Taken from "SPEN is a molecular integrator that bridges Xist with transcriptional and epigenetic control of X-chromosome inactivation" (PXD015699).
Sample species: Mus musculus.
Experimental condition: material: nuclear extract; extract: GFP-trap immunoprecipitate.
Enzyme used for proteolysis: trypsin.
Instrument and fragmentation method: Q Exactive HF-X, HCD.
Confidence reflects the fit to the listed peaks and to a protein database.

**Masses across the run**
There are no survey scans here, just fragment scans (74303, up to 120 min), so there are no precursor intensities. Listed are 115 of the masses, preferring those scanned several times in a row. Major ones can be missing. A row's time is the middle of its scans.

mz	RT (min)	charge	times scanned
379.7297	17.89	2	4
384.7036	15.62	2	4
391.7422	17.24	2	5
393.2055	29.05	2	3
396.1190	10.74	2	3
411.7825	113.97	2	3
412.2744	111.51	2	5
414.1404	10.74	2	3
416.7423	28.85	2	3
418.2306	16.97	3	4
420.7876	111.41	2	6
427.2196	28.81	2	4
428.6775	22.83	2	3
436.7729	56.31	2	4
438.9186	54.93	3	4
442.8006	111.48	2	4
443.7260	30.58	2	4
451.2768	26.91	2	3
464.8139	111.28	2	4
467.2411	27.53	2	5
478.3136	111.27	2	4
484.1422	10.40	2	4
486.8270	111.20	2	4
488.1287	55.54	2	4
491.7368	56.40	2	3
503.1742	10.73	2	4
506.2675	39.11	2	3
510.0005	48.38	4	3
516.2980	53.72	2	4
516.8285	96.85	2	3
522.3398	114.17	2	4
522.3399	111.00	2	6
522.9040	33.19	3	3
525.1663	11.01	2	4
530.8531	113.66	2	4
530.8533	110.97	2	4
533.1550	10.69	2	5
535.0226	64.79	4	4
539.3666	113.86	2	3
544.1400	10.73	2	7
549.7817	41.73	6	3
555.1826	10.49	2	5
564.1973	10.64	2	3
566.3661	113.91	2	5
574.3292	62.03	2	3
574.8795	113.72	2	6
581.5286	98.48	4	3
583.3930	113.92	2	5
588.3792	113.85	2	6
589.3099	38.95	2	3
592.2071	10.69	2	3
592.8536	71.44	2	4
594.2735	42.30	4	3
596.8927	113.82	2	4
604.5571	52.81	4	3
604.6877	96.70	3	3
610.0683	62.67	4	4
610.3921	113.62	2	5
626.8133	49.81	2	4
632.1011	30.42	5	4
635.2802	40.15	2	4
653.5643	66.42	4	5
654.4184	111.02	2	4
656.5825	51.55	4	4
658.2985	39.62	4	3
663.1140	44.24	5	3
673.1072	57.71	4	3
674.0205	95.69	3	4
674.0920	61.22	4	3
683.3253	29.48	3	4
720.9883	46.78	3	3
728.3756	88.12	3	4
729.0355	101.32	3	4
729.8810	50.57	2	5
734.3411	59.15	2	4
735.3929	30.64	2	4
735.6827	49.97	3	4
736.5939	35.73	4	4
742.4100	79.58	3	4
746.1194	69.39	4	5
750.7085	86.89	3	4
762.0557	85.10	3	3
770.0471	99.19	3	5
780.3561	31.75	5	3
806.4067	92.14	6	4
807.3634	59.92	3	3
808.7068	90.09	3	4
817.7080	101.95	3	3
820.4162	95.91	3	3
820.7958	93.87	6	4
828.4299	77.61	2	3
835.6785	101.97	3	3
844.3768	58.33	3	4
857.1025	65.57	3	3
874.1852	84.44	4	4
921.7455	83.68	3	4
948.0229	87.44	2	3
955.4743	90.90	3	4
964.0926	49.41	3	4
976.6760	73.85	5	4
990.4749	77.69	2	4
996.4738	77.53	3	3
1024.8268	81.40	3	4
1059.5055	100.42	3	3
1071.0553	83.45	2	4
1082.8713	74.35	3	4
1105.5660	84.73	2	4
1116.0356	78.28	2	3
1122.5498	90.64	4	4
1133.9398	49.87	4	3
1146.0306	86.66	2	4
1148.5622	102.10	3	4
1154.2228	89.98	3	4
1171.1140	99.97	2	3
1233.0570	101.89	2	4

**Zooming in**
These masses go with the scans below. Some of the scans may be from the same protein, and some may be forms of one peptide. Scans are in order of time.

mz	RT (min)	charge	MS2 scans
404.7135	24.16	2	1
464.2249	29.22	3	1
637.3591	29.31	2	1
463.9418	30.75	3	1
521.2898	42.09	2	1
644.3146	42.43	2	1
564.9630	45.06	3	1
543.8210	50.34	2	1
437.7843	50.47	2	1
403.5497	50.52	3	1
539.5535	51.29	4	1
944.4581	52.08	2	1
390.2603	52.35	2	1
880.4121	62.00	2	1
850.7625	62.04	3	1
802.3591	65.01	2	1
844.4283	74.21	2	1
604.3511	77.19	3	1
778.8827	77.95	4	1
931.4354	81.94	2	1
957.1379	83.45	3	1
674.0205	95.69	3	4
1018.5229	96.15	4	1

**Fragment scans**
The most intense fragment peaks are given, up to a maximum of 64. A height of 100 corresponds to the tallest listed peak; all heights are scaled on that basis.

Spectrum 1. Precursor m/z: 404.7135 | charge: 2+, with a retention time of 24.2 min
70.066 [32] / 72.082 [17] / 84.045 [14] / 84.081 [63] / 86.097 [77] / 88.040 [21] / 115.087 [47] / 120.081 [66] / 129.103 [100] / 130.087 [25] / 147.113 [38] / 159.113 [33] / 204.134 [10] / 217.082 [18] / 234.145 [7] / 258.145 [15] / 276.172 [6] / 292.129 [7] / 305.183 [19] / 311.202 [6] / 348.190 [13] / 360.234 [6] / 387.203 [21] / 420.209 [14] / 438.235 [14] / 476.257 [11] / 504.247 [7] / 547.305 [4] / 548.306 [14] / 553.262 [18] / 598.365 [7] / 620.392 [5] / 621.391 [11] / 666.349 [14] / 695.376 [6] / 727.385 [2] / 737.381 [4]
Peaks accounted for: 147.113 = y(1)+, 204.134 = y(2)+, 305.183 = y(3)+, 420.209 = y(4)+, 548.306 = y(5)+, 695.376 = y(6)+, 348.190 = y(6)++, 504.247 = b(4)+, 129.103 = y(1)-H2O+, 130.087 = y(1)-NH3+, 84.081 = Imm-K-NH3, 88.040 = Imm-D, 120.081 = Imm-F
Possible peptides:
- [+42.0106]-AFKDTGK, 99%
From: Small ribosomal subunit protein uS10 (Rps20, P60867)

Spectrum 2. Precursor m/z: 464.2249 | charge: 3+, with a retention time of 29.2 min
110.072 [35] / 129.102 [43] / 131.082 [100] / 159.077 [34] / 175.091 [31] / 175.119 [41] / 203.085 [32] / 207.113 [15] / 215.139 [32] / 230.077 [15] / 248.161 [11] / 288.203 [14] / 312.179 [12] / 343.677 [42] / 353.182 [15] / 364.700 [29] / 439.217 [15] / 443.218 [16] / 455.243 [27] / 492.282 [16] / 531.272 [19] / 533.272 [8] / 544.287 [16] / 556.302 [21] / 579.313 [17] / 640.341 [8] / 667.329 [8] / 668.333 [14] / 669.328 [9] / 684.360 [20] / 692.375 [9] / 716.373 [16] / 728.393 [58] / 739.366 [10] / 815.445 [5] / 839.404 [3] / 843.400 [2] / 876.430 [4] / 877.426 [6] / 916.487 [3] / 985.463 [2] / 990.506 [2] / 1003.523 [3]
Peaks accounted for: 248.161 = y(2)+, 492.282 = y(4)+, 579.313 = y(5)+, 716.373 = y(6)+, 815.445 = y(7)+, 916.487 = y(8)+, 1003.523 = y(9)+, 159.077 = b(2)+, 129.102 = y(1)-H2O+, 131.082 = a(2)+, 110.072 = Imm-H
Possible peptides:
- SANDSTVHSPFTK, 99%
From: Ubiquitin-associated protein 2-like (Ubap2l, Q80X50)
Apparently also in the isolation window: AMVPLHAHPAGMR (3+, m/z 463.24): 175.119 = y(1)+, 203.085 = b(2)+, 531.272 = y(5)+, 668.333 = y(6)+, 739.366 = y(7)+, 876.430 = y(8)+

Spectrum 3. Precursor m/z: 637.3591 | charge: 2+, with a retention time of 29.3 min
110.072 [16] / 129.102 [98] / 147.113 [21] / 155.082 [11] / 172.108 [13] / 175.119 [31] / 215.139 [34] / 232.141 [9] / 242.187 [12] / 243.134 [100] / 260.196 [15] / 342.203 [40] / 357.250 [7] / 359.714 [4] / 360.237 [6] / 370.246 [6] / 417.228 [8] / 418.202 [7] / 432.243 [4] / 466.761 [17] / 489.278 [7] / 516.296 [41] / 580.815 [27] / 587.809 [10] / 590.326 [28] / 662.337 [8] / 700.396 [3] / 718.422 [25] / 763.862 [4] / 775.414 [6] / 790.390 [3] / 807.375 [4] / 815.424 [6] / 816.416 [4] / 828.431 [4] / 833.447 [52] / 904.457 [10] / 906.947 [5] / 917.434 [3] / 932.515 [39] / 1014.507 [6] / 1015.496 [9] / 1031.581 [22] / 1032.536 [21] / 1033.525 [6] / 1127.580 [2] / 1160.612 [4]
Peaks accounted for: 175.119 = y(1)+, 489.278 = y(4)+, 590.326 = y(5)+, 718.422 = y(6)+, 359.714 = y(6)++, 833.447 = y(7)+, 417.228 = y(7)++, 932.515 = y(8)+, 466.761 = y(8)++, 1031.581 = y(9)+, 516.296 = y(9)++, 580.815 = y(10)++, 243.134 = b(2)+, 342.203 = b(3)+, 816.416 = y(7)-NH3+, 215.139 = a(2)+
Possible peptides:
- LEVVDKTQVSR, 99%
From: Lethal(3)malignant brain tumor-like protein 2 (L3mbtl2, P59178)

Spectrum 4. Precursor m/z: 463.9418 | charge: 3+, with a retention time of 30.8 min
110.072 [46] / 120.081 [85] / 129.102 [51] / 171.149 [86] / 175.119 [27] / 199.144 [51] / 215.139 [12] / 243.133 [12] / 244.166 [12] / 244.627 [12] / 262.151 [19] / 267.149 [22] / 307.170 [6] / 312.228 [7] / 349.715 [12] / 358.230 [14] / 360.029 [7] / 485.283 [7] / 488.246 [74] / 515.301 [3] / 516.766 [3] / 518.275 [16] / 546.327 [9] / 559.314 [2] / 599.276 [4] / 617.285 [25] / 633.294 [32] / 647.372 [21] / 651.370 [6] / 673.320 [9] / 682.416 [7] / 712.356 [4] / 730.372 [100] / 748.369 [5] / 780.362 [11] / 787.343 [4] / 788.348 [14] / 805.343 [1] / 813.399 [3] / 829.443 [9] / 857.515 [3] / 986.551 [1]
Peaks accounted for: 546.327 = y(5)+, 647.372 = y(6)+, 857.515 = y(8)+, 986.551 = y(9)+, 129.102 = y(1)-H2O+, 515.301 = b(4)-H2O+, 307.170 = b(5)-NH3++, 120.081 = Imm-F
Possible peptides:
- KFKEPITSALQK, 90%
From: PACRG-like protein (Pacrgl, Q9D3X5)
Apparently also in the isolation window: VVLEPESR (2+, m/z 464.76): 175.119 = y(1)+, 199.144 = b(2)+, 262.151 = y(2)+, 312.228 = b(3)+, 488.246 = y(4)+, 617.285 = y(5)+, 730.372 = y(6)+, 829.443 = y(7)+

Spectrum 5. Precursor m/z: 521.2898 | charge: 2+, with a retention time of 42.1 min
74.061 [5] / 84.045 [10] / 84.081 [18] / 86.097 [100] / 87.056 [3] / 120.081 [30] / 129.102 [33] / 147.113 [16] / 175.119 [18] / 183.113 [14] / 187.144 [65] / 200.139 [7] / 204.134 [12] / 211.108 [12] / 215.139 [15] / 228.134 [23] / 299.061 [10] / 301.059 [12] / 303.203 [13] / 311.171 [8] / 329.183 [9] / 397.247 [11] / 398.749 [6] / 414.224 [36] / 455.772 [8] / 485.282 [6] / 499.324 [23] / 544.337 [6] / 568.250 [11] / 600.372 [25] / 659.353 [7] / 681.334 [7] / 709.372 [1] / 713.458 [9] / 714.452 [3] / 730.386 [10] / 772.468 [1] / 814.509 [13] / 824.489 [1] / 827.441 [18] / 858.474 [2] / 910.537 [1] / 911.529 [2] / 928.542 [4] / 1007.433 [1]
Peaks accounted for: 147.113 = y(1)+, 659.353 = y(5)+, 730.386 = y(6)+, 827.441 = y(7)+, 414.224 = y(7)++, 215.139 = b(2)+, 129.102 = y(1)-H2O+, 74.061 = a(1)+, 187.144 = a(2)+, 568.250 = int. PADFH, 681.334 = int. PADFHI, 84.081 = Imm-K-NH3, 86.097 = Imm-L/I, 120.081 = Imm-F
Possible peptides:
- TLPADFHIK, 75%
- anything else, 25%
From: Lethal(3)malignant brain tumor-like protein 2 (L3mbtl2, P59178), if the peptide is right
Apparently also in the isolation window: LNTITPVVGK (2+, m/z 521.32): 204.134 = y(2)+, 228.134 = b(2)+, 303.203 = y(3)+, 329.183 = b(3)+, 499.324 = y(5)+, 600.372 = y(6)+, 713.458 = y(7)+, 928.542 = y(9)+

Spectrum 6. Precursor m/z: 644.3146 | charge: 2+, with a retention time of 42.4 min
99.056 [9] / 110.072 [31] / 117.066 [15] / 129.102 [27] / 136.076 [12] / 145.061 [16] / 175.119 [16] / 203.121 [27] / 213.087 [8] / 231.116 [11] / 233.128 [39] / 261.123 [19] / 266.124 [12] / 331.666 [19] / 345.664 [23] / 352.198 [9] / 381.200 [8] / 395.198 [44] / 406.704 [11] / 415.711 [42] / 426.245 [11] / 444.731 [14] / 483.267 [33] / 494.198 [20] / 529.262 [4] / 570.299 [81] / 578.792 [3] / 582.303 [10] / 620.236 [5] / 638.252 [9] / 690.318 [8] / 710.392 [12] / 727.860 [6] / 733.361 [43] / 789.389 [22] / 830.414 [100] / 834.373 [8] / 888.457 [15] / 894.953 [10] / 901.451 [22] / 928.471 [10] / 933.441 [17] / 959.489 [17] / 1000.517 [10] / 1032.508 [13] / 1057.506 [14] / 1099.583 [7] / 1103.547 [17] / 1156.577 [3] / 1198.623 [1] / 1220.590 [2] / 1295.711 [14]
Peaks accounted for: 175.119 = y(1)+, 582.303 = y(4)+, 710.392 = y(5)+, 928.471 = y(7)+, 1057.506 = y(8)+, 529.262 = y(8)++, 1156.577 = y(9)+, 578.792 = y(9)++, 231.116 = b(2)+, 203.121 = a(2)+, 136.076 = Imm-Y
Possible peptides:
- MVESMKYPFR, 90%
From: Lethal(3)malignant brain tumor-like protein 2 (L3mbtl2, P59178)
Apparently also in the isolation window: GSPDGSHPVVVAPYSGGPPR (3+, m/z 644.99): 145.061 = b(2)+, 426.245 = y(4)+, 483.267 = y(5)+, 570.299 = y(6)+, 638.252 = b(7)+, 733.361 = y(7)+, 830.414 = y(8)+, 834.373 = b(9)+, 901.451 = y(9)+, 933.441 = b(10)+, 1000.517 = y(10)+, 1032.508 = b(11)+, 1099.583 = y(11)+, 1103.547 = b(12)+, 1295.711 = y(13)+

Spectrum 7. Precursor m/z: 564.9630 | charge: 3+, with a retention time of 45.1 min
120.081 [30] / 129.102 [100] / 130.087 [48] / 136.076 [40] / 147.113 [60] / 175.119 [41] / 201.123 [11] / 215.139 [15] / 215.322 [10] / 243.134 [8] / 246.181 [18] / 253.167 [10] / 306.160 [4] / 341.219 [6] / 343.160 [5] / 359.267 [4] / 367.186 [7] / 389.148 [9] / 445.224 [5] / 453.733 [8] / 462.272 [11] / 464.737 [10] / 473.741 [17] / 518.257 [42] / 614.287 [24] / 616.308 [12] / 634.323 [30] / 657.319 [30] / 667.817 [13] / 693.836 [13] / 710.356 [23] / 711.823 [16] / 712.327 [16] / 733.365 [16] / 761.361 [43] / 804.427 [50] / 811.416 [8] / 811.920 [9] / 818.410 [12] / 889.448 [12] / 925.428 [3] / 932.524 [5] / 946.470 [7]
Peaks accounted for: 147.113 = y(1)+, 246.181 = y(2)+, 359.267 = y(3)+, 462.272 = y(4)+, 634.323 = y(6)+, 804.427 = y(8)+, 932.524 = y(9)+, 811.416 = y(15)++, 614.287 = b(6)+, 761.361 = b(7)+, 889.448 = b(8)+, 445.224 = b(8)++, 946.470 = b(9)+, 473.741 = b(9)++, 616.308 = b(12)++, 667.817 = b(13)++, 129.102 = y(1)-H2O+, 130.087 = y(1)-NH3+, 464.737 = b(9)-H2O++, 733.365 = a(7)+, 343.160 = int. GLGD, 389.148 = int. LGDC, 120.081 = Imm-F, 811.920 = y(15)++ M+1
Possible peptides:
- AGAEREFKGLGDCLVK, 99%
From: ADP/ATP translocase 2 (Slc25a5, P51881)

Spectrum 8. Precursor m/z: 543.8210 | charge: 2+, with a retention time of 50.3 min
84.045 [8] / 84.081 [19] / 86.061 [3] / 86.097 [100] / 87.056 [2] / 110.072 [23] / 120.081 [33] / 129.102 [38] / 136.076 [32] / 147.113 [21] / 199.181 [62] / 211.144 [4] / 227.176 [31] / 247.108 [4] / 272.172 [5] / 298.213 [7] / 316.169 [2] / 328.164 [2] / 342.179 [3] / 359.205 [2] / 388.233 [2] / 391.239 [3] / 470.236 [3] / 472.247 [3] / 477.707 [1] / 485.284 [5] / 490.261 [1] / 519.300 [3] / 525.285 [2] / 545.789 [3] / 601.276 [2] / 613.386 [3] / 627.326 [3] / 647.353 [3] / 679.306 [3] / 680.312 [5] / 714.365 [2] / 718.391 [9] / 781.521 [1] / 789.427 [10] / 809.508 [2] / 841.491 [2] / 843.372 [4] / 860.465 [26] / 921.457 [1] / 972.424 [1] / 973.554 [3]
Peaks accounted for: 147.113 = y(1)+, 391.239 = y(3)+, 519.300 = y(4)+, 647.353 = y(5)+, 718.391 = y(6)+, 789.427 = y(7)+, 860.465 = y(8)+, 973.554 = y(9)+, 227.176 = b(2)+, 298.213 = b(3)+, 129.102 = y(1)-H2O+, 199.181 = a(2)+, 328.164 = int. AQQ, 342.179 = int. AAAQ, 84.045 = Imm-Q-NH3, 84.081 = Imm-K-NH3, 86.097 = Imm-L/I
Possible peptides:
- LLAAAQQMLK, 99%
From: Serine/threonine-protein kinase N3 (Pkn3, Q8K045)

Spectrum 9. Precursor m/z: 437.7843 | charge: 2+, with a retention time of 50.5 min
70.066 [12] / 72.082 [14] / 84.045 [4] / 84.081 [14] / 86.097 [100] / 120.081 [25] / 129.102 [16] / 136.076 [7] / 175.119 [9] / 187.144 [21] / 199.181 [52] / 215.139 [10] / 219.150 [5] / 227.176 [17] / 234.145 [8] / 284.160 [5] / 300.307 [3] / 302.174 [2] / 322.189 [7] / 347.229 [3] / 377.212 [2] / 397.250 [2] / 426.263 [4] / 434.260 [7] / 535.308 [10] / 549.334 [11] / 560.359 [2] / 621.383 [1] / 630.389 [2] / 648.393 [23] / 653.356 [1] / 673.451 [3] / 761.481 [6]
Peaks accounted for: 234.145 = y(2)+, 347.229 = y(3)+, 434.260 = y(4)+, 535.308 = y(5)+, 648.393 = y(6)+, 761.481 = y(7)+, 227.176 = b(2)+, 129.102 = y(1)-H2O+, 199.181 = a(2)+, 187.144 = int. LT-CO, 215.139 = int. LT, 284.160 = int. LTS-H2O, 302.174 = int. LTS, 84.081 = Imm-K-NH3, 86.097 = Imm-L/I
Possible peptides:
- LLLTSLSK, 99%
From: PACRG-like protein (Pacrgl, Q9D3X5)

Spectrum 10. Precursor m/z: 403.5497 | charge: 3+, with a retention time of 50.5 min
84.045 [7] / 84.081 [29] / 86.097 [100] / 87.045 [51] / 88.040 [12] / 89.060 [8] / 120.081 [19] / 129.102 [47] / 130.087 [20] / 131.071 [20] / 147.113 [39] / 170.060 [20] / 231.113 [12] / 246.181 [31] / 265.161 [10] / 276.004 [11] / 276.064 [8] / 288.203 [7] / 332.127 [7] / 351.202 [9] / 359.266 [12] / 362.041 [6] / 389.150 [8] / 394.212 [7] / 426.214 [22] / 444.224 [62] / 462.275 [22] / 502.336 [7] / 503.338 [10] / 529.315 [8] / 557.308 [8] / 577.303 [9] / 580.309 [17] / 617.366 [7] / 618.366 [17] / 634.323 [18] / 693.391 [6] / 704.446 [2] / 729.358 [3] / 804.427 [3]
Compared with scan 7, the neutral mass is about 484.24 Da lighter. The peaks in common include that scan's y(1)+, y(2)+, y(3)+, y(4)+, y(6)+ and y(8)+.
Peaks accounted for: 147.113 = y(1)+, 246.181 = y(2)+, 359.266 = y(3)+, 462.275 = y(4)+, 577.303 = y(5)+, 634.323 = y(6)+, 804.427 = y(8)+, 129.102 = y(1)-H2O+, 130.087 = y(1)-NH3+, 444.224 = b(4)-H2O+, 557.308 = b(5)-H2O+, 729.358 = b(7)-H2O+, 276.064 = int. GDC, 332.127 = int. DCL, 389.150 = int. LGDC, 84.045 = Imm-E-H2O, 84.081 = Imm-K-NH3, 86.097 = Imm-L/I, 88.040 = Imm-D, 120.081 = Imm-F
Possible peptides:
- EFKGLGDCLVK, 99%
From: ADP/ATP translocase 2 (Slc25a5, P51881)

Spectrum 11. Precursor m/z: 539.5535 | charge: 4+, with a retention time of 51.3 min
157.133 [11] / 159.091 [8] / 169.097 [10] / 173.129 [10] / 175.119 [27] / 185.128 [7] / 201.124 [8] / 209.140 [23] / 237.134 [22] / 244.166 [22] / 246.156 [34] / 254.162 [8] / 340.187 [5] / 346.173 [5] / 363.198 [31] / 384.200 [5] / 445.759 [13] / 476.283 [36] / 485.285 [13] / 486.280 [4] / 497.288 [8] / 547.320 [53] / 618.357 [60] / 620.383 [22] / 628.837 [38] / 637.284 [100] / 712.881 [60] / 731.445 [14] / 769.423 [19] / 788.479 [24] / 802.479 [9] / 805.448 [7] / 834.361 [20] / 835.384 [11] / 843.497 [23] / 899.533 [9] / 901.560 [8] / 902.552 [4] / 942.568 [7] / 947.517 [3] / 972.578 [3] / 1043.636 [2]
Peaks accounted for: 175.119 = y(1)+, 363.198 = y(3)+, 476.283 = y(4)+, 547.320 = y(5)+, 618.357 = y(6)+, 731.445 = y(7)+, 802.479 = y(8)+, 899.533 = y(9)+, 254.162 = b(2)+, 637.284 = b(5)+, 628.837 = b(11)++, 712.881 = b(13)++, 769.423 = b(14)++, 346.173 = y(3)-NH3+, 237.134 = b(2)-NH3+, 157.133 = int. AL-CO, 169.097 = int. PA, 173.129 = int. LS-CO, 185.128 = int. AL, 201.124 = int. LS, 620.383 = int. PRPAVV
Possible peptides:
- RPHMDPRPAVVPALAALSTR, 99%
From: Serine/threonine-protein kinase N3 (Pkn3, Q8K045)

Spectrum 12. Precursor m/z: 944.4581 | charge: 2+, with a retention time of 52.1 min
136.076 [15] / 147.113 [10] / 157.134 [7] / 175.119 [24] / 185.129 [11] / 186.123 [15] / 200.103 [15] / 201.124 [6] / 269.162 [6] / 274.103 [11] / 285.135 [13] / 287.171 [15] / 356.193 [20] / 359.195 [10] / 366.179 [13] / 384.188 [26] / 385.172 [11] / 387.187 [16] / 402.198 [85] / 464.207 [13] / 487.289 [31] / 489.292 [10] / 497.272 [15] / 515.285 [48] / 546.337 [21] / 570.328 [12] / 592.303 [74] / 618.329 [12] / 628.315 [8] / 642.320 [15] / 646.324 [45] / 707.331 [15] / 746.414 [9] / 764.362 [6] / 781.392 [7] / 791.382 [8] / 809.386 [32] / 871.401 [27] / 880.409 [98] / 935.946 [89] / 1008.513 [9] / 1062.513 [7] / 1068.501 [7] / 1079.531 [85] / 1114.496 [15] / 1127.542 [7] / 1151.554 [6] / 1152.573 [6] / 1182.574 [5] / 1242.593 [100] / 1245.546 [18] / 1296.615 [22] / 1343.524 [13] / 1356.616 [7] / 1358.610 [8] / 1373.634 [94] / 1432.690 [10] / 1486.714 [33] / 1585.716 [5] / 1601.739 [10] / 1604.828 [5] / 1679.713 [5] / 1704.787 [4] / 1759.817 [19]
Peaks accounted for: 147.113 = y(1)+, 489.292 = y(3)+, 592.303 = y(4)+, 707.331 = y(5)+, 1079.531 = y(9)+, 1242.593 = y(10)+, 1373.634 = y(11)+, 1486.714 = y(12)+, 1601.739 = y(13)+, 1759.817 = y(15)+, 880.409 = y(15)++, 186.123 = b(2)+, 287.171 = b(3)+, 402.198 = b(4)+, 515.285 = b(5)+, 646.324 = b(6)+, 809.386 = b(7)+, 1068.501 = b(10)+, 1296.615 = b(12)+, 1585.716 = b(14)+, 871.401 = b(15)++, 1062.513 = y(9)-NH3+, 1356.616 = y(11)-NH3+, 269.162 = b(3)-H2O+, 384.188 = b(4)-H2O+, 385.172 = b(4)-NH3+, 497.272 = b(5)-H2O+, 628.315 = b(6)-H2O+, 791.382 = b(7)-H2O+, 487.289 = a(5)+, 618.329 = a(6)+, 781.392 = a(7)+, 935.946 = precursor-NH3++, 274.103 = int. GTD, 387.187 = int. GTDI, 136.076 = Imm-Y
Possible peptides:
- KGTDIMYTGTLDCWRK, 99%
From: ADP/ATP translocase 2 (Slc25a5, P51881)

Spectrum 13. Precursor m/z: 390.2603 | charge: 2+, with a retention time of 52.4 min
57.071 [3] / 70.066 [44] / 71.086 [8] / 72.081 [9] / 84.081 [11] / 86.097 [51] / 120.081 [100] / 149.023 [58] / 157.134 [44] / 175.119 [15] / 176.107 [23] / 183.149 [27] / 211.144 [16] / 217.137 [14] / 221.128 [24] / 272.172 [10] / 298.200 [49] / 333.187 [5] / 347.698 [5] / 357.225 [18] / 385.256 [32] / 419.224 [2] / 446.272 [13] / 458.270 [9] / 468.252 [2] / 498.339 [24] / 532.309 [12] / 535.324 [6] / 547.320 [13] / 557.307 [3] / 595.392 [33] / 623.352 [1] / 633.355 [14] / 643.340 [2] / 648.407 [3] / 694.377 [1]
Peaks accounted for: 175.119 = y(1)+, 272.172 = y(2)+, 385.256 = y(3)+, 498.339 = y(4)+, 595.392 = y(5)+, 298.200 = y(5)++, 157.134 = a(2)+, 183.149 = int. IP-CO, 211.144 = int. IP, 70.066 = Imm-P, 86.097 = Imm-L/I
Possible peptides:
- AIPLLPR, 95%
From: PACRG-like protein (Pacrgl, Q9D3X5) (or a close relative)

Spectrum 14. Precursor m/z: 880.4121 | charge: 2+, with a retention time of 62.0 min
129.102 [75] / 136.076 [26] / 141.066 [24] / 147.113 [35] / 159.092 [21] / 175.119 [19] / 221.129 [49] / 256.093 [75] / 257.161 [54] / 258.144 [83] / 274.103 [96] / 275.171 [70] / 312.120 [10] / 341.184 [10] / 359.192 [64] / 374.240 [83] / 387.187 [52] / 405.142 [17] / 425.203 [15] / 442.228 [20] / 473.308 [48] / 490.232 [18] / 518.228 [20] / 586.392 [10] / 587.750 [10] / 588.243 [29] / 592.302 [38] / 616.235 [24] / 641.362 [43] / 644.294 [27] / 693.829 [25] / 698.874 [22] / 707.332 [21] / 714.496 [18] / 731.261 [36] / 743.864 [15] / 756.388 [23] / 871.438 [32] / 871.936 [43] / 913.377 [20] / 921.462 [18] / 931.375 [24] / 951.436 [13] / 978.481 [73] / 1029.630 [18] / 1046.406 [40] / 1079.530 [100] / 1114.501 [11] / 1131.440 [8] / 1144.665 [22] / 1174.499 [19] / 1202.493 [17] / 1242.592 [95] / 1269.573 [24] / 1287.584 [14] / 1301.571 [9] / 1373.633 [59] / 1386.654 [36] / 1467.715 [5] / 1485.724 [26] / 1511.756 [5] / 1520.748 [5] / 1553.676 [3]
Relative to scan 12, this peptide measures about 128.09 Da lighter. Shared peaks include scan 12's y(1)+, y(4)+, y(5)+, y(9)+, y(10)+ and y(11)+. Shifted by that mass: that scan's b(4)+ to 274.103 (b(3)+ here), b(5)+ to 387.187 (b(4)+ here), b(6)+ to 518.228 (b(5)+ here).
Peaks accounted for: 147.113 = y(1)+, 592.302 = y(4)+, 707.332 = y(5)+, 921.462 = y(7)+, 978.481 = y(8)+, 1079.530 = y(9)+, 1242.592 = y(10)+, 1373.633 = y(11)+, 743.864 = y(12)++, 274.103 = b(3)+, 387.187 = b(4)+, 518.228 = b(5)+, 129.102 = y(1)-H2O+, 141.066 = b(2)-H2O+, 256.093 = b(3)-H2O+, 359.192 = a(4)+, 490.232 = a(5)+, 136.076 = Imm-Y, 159.092 = Imm-W
Possible peptides:
- GTDIMYTGTLDCWRK, 99%
From: ADP/ATP translocase 2 (Slc25a5, P51881)

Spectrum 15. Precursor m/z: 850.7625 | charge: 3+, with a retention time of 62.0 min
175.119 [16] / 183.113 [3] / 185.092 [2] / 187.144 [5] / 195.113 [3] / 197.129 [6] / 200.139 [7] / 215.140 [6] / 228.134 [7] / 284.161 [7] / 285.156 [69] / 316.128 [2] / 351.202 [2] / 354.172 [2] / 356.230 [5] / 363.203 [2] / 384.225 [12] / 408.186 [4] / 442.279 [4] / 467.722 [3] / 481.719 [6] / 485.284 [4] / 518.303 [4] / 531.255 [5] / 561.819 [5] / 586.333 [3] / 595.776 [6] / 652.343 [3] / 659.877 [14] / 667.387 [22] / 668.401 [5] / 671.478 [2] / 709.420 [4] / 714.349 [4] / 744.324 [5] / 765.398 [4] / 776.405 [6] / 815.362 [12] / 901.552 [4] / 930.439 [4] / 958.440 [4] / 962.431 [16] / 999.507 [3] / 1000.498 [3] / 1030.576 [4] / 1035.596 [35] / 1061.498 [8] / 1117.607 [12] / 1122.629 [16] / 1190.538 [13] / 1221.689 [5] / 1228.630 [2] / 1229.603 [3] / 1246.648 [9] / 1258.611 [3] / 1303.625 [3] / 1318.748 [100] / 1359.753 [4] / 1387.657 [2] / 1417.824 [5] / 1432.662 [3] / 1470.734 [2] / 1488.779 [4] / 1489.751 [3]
Peaks accounted for: none
Possible peptides: no confident match

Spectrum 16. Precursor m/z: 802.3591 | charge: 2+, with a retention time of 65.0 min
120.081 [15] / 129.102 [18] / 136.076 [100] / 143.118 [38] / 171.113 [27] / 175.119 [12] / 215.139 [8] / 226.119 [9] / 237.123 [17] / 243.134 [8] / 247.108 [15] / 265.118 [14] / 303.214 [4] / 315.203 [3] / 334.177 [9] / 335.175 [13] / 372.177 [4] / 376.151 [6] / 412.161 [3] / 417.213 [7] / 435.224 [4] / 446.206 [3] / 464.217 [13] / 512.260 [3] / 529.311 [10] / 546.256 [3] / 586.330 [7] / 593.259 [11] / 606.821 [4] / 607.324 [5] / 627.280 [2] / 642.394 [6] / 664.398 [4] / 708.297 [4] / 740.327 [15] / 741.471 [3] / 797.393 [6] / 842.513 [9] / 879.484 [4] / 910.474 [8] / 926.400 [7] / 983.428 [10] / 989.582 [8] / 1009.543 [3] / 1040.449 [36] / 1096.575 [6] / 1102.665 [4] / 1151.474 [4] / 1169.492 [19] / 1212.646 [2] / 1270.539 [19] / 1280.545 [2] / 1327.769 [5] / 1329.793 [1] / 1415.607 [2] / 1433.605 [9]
Peaks accounted for: 335.175 = y(3)+, 464.217 = y(4)+, 593.259 = y(5)+, 740.327 = y(6)+, 926.400 = y(7)+, 983.428 = y(8)+, 1040.449 = y(9)+, 1169.492 = y(10)+, 1270.539 = y(11)+, 1433.605 = y(12)+, 171.113 = b(2)+, 334.177 = b(3)+, 435.224 = b(4)+, 129.102 = y(1)-H2O+, 446.206 = y(4)-H2O+, 1151.474 = y(10)-H2O+, 708.297 = y(12)-H2O++, 417.213 = b(4)-H2O+, 546.256 = b(5)-H2O+, 143.118 = a(2)+, 237.123 = int. YT-CO, 247.108 = int. YT-H2O, 265.118 = int. YT, 120.081 = Imm-F, 136.076 = Imm-Y
Possible peptides:
- AVYTEGGWFEEGMK, 99%
From: Lethal(3)malignant brain tumor-like protein 2 (L3mbtl2, P59178)

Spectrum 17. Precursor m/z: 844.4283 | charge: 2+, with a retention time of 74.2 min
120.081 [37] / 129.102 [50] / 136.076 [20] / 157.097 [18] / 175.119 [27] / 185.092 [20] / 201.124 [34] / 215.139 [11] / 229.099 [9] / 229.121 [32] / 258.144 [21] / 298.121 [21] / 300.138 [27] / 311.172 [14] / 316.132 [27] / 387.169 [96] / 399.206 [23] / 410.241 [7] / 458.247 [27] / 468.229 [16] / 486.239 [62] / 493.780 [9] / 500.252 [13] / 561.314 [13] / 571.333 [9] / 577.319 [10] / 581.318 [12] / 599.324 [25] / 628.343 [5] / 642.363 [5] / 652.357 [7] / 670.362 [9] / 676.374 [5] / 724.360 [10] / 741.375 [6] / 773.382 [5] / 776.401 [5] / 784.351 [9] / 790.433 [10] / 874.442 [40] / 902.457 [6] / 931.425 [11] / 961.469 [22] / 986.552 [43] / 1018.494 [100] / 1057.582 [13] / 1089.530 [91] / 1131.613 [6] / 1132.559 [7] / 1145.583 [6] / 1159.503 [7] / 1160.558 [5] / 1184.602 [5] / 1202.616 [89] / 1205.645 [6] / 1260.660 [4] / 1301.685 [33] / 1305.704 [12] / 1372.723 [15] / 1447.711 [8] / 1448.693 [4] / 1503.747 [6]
Peaks accounted for: 175.119 = y(1)+, 561.314 = y(4)+, 874.442 = y(7)+, 961.469 = y(8)+, 1018.494 = y(9)+, 1089.530 = y(10)+, 1202.616 = y(11)+, 1301.685 = y(12)+, 1372.723 = y(13)+, 185.092 = b(2)+, 316.132 = b(3)+, 387.169 = b(4)+, 486.239 = b(5)+, 599.324 = b(6)+, 670.362 = b(7)+, 1184.602 = y(11)-H2O+, 298.121 = b(3)-H2O+, 468.229 = b(5)-H2O+, 157.097 = a(2)+, 458.247 = a(5)+, 642.363 = a(7)+, 229.099 = int. PM, 300.138 = int. PMA, 399.206 = int. PMAV
Possible peptides:
- SPMAVLAGSPSESWLR, 99%
From: Serine/threonine-protein kinase N3 (Pkn3, Q8K045)
Apparently also in the isolation window: VETGVLKPGM[+15.9949]VVTFAPVNVTTEVK (3+, m/z 844.47): 577.319 = y(5)+, 790.433 = y(7)+, 986.552 = y(9)+, 1057.582 = y(10)+, 1305.704 = y(12)+

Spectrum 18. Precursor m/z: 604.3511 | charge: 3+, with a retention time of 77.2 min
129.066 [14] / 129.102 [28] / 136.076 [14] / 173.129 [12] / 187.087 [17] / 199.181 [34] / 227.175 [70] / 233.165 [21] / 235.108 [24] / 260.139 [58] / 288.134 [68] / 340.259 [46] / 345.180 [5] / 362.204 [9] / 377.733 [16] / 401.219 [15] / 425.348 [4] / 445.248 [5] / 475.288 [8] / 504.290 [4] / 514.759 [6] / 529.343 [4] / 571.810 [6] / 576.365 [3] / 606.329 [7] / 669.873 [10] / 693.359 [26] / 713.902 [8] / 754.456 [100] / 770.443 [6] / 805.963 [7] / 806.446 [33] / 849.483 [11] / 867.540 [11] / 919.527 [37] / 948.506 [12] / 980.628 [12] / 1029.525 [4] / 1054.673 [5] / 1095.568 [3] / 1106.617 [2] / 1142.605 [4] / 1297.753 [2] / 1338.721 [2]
Peaks accounted for: 1054.673 = y(10)+, 1297.753 = y(12)+, 713.902 = y(13)++, 770.443 = y(14)++, 805.963 = y(15)++, 849.483 = y(16)++, 129.102 = y(1)-H2O+, 173.129 = a(2)+
Possible peptides:
- ISALENELAALRAQIAK, 90%
From: Mitochondrial fission regulator 1 (Mtfr1, Q99MB2)
Apparently also in the isolation window: TWLLSMIQSK (2+, m/z 603.83): 288.134 = b(2)+, 362.204 = y(3)+, 401.219 = b(3)+, 475.288 = y(4)+, 606.329 = y(5)+, 693.359 = y(6)+, 806.446 = y(7)+, 919.527 = y(8)+

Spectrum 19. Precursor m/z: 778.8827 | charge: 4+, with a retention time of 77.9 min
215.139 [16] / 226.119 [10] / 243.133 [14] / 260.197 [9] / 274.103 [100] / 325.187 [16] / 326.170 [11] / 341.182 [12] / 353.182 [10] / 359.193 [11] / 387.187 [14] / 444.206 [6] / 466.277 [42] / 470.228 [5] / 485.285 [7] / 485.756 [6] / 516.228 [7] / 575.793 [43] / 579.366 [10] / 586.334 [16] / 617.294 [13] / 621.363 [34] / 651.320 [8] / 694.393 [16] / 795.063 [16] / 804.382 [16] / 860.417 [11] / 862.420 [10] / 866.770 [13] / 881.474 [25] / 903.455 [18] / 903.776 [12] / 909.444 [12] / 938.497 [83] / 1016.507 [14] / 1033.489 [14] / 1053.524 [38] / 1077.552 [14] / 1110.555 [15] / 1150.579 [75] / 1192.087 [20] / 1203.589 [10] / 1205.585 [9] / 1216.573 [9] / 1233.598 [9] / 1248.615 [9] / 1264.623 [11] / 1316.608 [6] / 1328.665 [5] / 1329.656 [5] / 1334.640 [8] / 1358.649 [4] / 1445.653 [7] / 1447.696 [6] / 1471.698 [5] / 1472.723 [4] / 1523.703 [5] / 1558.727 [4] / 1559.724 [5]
Peaks accounted for: none
Possible peptides: no confident match

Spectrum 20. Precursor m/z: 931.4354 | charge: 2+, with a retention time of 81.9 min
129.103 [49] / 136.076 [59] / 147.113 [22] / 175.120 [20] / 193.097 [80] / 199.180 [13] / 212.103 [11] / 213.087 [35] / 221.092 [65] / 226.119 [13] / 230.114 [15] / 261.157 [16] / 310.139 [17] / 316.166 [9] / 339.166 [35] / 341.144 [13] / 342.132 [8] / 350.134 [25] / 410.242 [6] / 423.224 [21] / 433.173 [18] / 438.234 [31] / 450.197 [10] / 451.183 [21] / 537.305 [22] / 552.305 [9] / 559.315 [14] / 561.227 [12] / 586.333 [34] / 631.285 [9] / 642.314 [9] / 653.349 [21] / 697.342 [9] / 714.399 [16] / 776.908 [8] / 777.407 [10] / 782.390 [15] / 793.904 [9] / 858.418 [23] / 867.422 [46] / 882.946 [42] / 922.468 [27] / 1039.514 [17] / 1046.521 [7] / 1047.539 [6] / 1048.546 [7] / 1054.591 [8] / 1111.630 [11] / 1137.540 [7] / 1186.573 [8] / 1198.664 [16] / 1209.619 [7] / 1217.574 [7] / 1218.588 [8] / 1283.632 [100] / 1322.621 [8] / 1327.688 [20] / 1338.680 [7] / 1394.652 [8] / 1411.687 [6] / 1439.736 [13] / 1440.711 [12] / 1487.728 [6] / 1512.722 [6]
Peaks accounted for: 147.113 = y(1)+, 552.305 = y(4)+, 653.349 = y(5)+, 782.390 = y(6)+, 1039.514 = y(8)+, 1186.573 = y(9)+, 1283.632 = y(10)+, 642.314 = y(10)++, 1411.687 = y(11)+, 1512.722 = y(12)+, 221.092 = b(2)+, 350.134 = b(3)+, 451.183 = b(4)+, 129.103 = y(1)-H2O+, 1394.652 = y(11)-NH3+, 697.342 = y(11)-H2O++, 433.173 = b(4)-H2O+, 561.227 = b(5)-H2O+, 193.097 = a(2)+, 212.103 = int. TQ-H2O, 226.119 = int. QP, 230.114 = int. TQ, 316.166 = int. PFA, 631.285 = int. PFAWE, 136.076 = Imm-Y
Possible peptides:
- GYETQPFAWETYLEK, 99%
From: Lethal(3)malignant brain tumor-like protein 2 (L3mbtl2, P59178)

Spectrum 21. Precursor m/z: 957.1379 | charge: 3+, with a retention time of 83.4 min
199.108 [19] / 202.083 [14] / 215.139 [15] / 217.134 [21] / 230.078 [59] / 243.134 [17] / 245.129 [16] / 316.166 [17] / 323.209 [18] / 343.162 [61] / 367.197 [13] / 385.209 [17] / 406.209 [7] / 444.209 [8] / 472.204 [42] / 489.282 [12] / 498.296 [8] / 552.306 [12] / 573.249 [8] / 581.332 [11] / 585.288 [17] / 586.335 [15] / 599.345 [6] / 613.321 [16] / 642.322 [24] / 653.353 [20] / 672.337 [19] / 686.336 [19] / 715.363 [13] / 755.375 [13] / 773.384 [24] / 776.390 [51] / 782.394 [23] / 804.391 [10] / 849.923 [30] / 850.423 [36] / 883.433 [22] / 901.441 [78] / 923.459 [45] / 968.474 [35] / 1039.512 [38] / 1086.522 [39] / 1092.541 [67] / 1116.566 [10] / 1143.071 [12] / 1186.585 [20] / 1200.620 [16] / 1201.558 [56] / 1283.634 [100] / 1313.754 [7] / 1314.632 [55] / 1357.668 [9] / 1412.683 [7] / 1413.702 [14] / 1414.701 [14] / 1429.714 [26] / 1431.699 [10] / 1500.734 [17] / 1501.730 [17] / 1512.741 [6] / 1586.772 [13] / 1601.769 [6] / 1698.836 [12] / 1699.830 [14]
Against scan 20, this peptide measures about 1007.54 Da heavier. The peaks in common include scan 20's y(4)+, y(5)+, y(6)+, y(8)+, y(9)+, y(10)+, y(10)++ and y(12)+. Moved by the same mass: scan 20's b(3)+ to 1357.668 (b(12)+ here).
Peaks accounted for: 552.306 = y(4)+, 653.353 = y(5)+, 782.394 = y(6)+, 968.474 = y(7)+, 1039.512 = y(8)+, 1186.585 = y(9)+, 1283.634 = y(10)+, 642.322 = y(10)++, 1512.741 = y(12)+, 1092.541 = y(18)++, 1143.071 = y(19)++, 230.078 = b(2)+, 343.162 = b(3)+, 472.204 = b(4)+, 585.288 = b(5)+, 686.336 = b(6)+, 1357.668 = b(12)+, 1586.772 = b(14)+, 202.083 = a(2)+, 444.209 = a(4)+, 316.166 = int. PFA, 323.209 = int. PPK, 672.337 = int. PPKGYE
Possible peptides:
- NDIELTPPKGYETQPFAWETYLEK, 99%
From: Lethal(3)malignant brain tumor-like protein 2 (L3mbtl2, P59178)
Apparently also in the isolation window: LTPTSVLDYFGTESVQR (2+, m/z 956.99): 215.139 = b(2)+, 489.282 = y(4)+, 599.345 = b(6)+, 776.390 = y(7)+, 923.459 = y(8)+, 1086.522 = y(9)+, 1201.558 = y(10)+, 1314.632 = y(11)+, 1413.702 = y(12)+, 1500.734 = y(13)+, 1698.836 = y(15)+

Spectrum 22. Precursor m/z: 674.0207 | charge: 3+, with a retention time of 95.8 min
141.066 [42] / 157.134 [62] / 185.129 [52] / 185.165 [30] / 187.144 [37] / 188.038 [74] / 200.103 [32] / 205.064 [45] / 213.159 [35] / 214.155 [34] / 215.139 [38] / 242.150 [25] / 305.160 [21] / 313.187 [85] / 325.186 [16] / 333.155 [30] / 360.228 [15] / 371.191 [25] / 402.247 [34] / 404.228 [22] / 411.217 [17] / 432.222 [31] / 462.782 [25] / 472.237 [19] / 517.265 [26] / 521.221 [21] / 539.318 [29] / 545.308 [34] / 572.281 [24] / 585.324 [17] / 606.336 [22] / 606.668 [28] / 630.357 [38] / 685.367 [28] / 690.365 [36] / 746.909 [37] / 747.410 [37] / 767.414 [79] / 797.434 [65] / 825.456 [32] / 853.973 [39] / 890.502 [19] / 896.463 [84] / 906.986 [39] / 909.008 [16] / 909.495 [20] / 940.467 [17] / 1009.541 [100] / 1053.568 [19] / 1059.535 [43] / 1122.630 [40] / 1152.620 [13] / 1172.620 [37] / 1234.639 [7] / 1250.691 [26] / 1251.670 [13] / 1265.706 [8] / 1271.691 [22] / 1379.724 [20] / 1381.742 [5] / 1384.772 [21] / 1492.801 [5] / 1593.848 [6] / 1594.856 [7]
Peaks accounted for: 539.318 = y(4)+, 1059.535 = y(8)+, 1172.620 = y(9)+, 1271.691 = y(10)+, 1384.772 = y(11)+, 205.064 = b(2)+, 141.066 = b(2)-CH4SO+, 572.281 = b(7)-CH4SO+, 685.367 = b(8)-CH4SO+
Possible peptides:
- GM[+15.9949]GGAFVLVLYDEIKKYT, 90%
From: ADP/ATP translocase 2 (Slc25a5, P51881)
Apparently also in the isolation window: LAQLTLEQILEHLDNLR (3+, m/z 673.71): 185.129 = b(2)+, 313.187 = b(3)+, 402.247 = y(3)+, 630.357 = y(5)+, 767.414 = y(6)+, 896.463 = y(7)+, 1009.541 = y(8)+, 1122.630 = y(9)+, 1250.691 = y(10)+, 1379.724 = y(11)+

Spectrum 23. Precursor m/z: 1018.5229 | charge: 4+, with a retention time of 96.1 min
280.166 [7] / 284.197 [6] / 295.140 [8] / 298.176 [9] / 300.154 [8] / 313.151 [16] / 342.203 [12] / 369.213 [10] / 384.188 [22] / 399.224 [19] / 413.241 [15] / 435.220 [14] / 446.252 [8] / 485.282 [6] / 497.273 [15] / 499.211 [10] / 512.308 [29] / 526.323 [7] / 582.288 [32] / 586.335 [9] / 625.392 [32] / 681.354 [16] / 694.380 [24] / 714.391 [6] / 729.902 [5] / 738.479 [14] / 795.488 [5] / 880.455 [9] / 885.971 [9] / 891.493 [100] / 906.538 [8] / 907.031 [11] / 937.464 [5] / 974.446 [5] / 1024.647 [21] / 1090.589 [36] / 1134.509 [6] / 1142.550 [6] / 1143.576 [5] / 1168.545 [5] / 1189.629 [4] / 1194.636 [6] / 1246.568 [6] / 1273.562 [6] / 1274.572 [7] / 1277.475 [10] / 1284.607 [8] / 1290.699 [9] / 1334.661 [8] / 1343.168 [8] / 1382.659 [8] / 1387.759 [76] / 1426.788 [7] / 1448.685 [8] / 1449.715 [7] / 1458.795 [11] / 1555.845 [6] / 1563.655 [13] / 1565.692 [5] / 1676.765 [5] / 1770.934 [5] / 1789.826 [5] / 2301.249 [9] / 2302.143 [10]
Peaks accounted for: 435.220 = y(4)+, 582.288 = y(5)+, 681.354 = y(6)+, 891.493 = y(8)+, 446.252 = y(8)++, 1090.589 = y(10)+, 1290.699 = y(12)+, 1387.759 = y(13)+, 694.380 = y(13)++, 1458.795 = y(14)+, 729.902 = y(14)++, 1770.934 = y(17)+, 885.971 = y(17)++, 342.203 = b(3)+, 413.241 = b(4)+, 512.308 = b(5)+, 625.392 = b(6)+, 738.479 = b(7)+, 795.488 = b(8)+, 1024.647 = b(10)+, 1426.788 = b(14)+, 1555.845 = b(15)+, 1142.550 = b(22)-NH3++, 1382.659 = b(27)-NH3++, 280.166 = int. PSL-H2O, 284.197 = int. LAV, 295.140 = int. PSQ-H2O, 298.176 = int. PSL, 300.154 = int. DLA, 313.151 = int. PSQ, 369.213 = int. APSL, 384.188 = int. PSQA, 399.224 = int. DLAV, 497.273 = int. PSLAQ
Possible peptides:
- IDLAVLLGKTPSSMENDSSNLDPSQAPSLAQPLVFSNSK, 90%
From: Ubiquitin-associated protein 2-like (Ubap2l, Q80X50)

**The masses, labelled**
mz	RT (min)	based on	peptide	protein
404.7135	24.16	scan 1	[+42.0106]-AFKDTGK	Rps20
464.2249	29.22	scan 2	SANDSTVHSPFTK	Ubap2l
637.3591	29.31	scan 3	LEVVDKTQVSR	L3mbtl2
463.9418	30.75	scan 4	KFKEPITSALQK	Pacrgl
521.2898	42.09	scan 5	TLPADFHIK (uncertain)	L3mbtl2, if the peptide is right
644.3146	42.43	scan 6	MVESMKYPFR	L3mbtl2
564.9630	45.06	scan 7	AGAEREFKGLGDCLVK	Slc25a5
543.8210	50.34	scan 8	LLAAAQQMLK	Pkn3
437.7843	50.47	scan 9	LLLTSLSK	Pacrgl
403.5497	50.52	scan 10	EFKGLGDCLVK	Slc25a5
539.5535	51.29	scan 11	RPHMDPRPAVVPALAALSTR	Pkn3
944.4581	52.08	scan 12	KGTDIMYTGTLDCWRK	Slc25a5
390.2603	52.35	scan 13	AIPLLPR	Pacrgl (or a close relative)
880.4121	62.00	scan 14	GTDIMYTGTLDCWRK	Slc25a5
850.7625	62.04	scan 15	not assigned	-
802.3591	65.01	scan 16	AVYTEGGWFEEGMK	L3mbtl2
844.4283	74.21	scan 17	SPMAVLAGSPSESWLR	Pkn3
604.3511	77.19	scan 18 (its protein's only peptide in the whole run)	ISALENELAALRAQIAK	Mtfr1 (rests on one peptide)
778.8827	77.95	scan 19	not assigned	-
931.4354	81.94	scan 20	GYETQPFAWETYLEK	L3mbtl2
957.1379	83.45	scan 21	NDIELTPPKGYETQPFAWETYLEK	L3mbtl2
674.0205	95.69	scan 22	GM[+15.9949]GGAFVLVLYDEIKKYT	Slc25a5
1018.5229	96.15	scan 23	IDLAVLLGKTPSSMENDSSNLDPSQAPSLAQPLVFSNSK	Ubap2l

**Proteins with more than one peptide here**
- Scans 2 and 23: 2 peptides of Ubiquitin-associated protein 2-like (Ubap2l, Q80X50). These scans cover residues 302-340 and 428-440 of its 1107 residues.
- Scans 3, 6, 16, 20 and 21: 5 peptides of Lethal(3)malignant brain tumor-like protein 2 (L3mbtl2, P59178). These scans cover residues 315-324, 329-339, 420-433 and 493-516 of its 703 residues. Scan 5 may belong here too.
- Scans 4, 9 and 13: 3 peptides of PACRG-like protein (Pacrgl, Q9D3X5). These scans cover residues 152-158, 199-206 and 212-223 of its 248 residues. 1 of the peptides could also come from a close relative.
- Scans 7, 10, 12, 14 and 22: 5 peptides of ADP/ATP translocase 2 (Slc25a5, P51881). These scans cover residues 148-163, 245-260 and 281-298 of its 298 residues.
- Scans 8, 11 and 17: 3 peptides of Serine/threonine-protein kinase N3 (Pkn3, Q8K045). These scans cover residues 134-143, 292-307 and 521-540 of its 878 residues.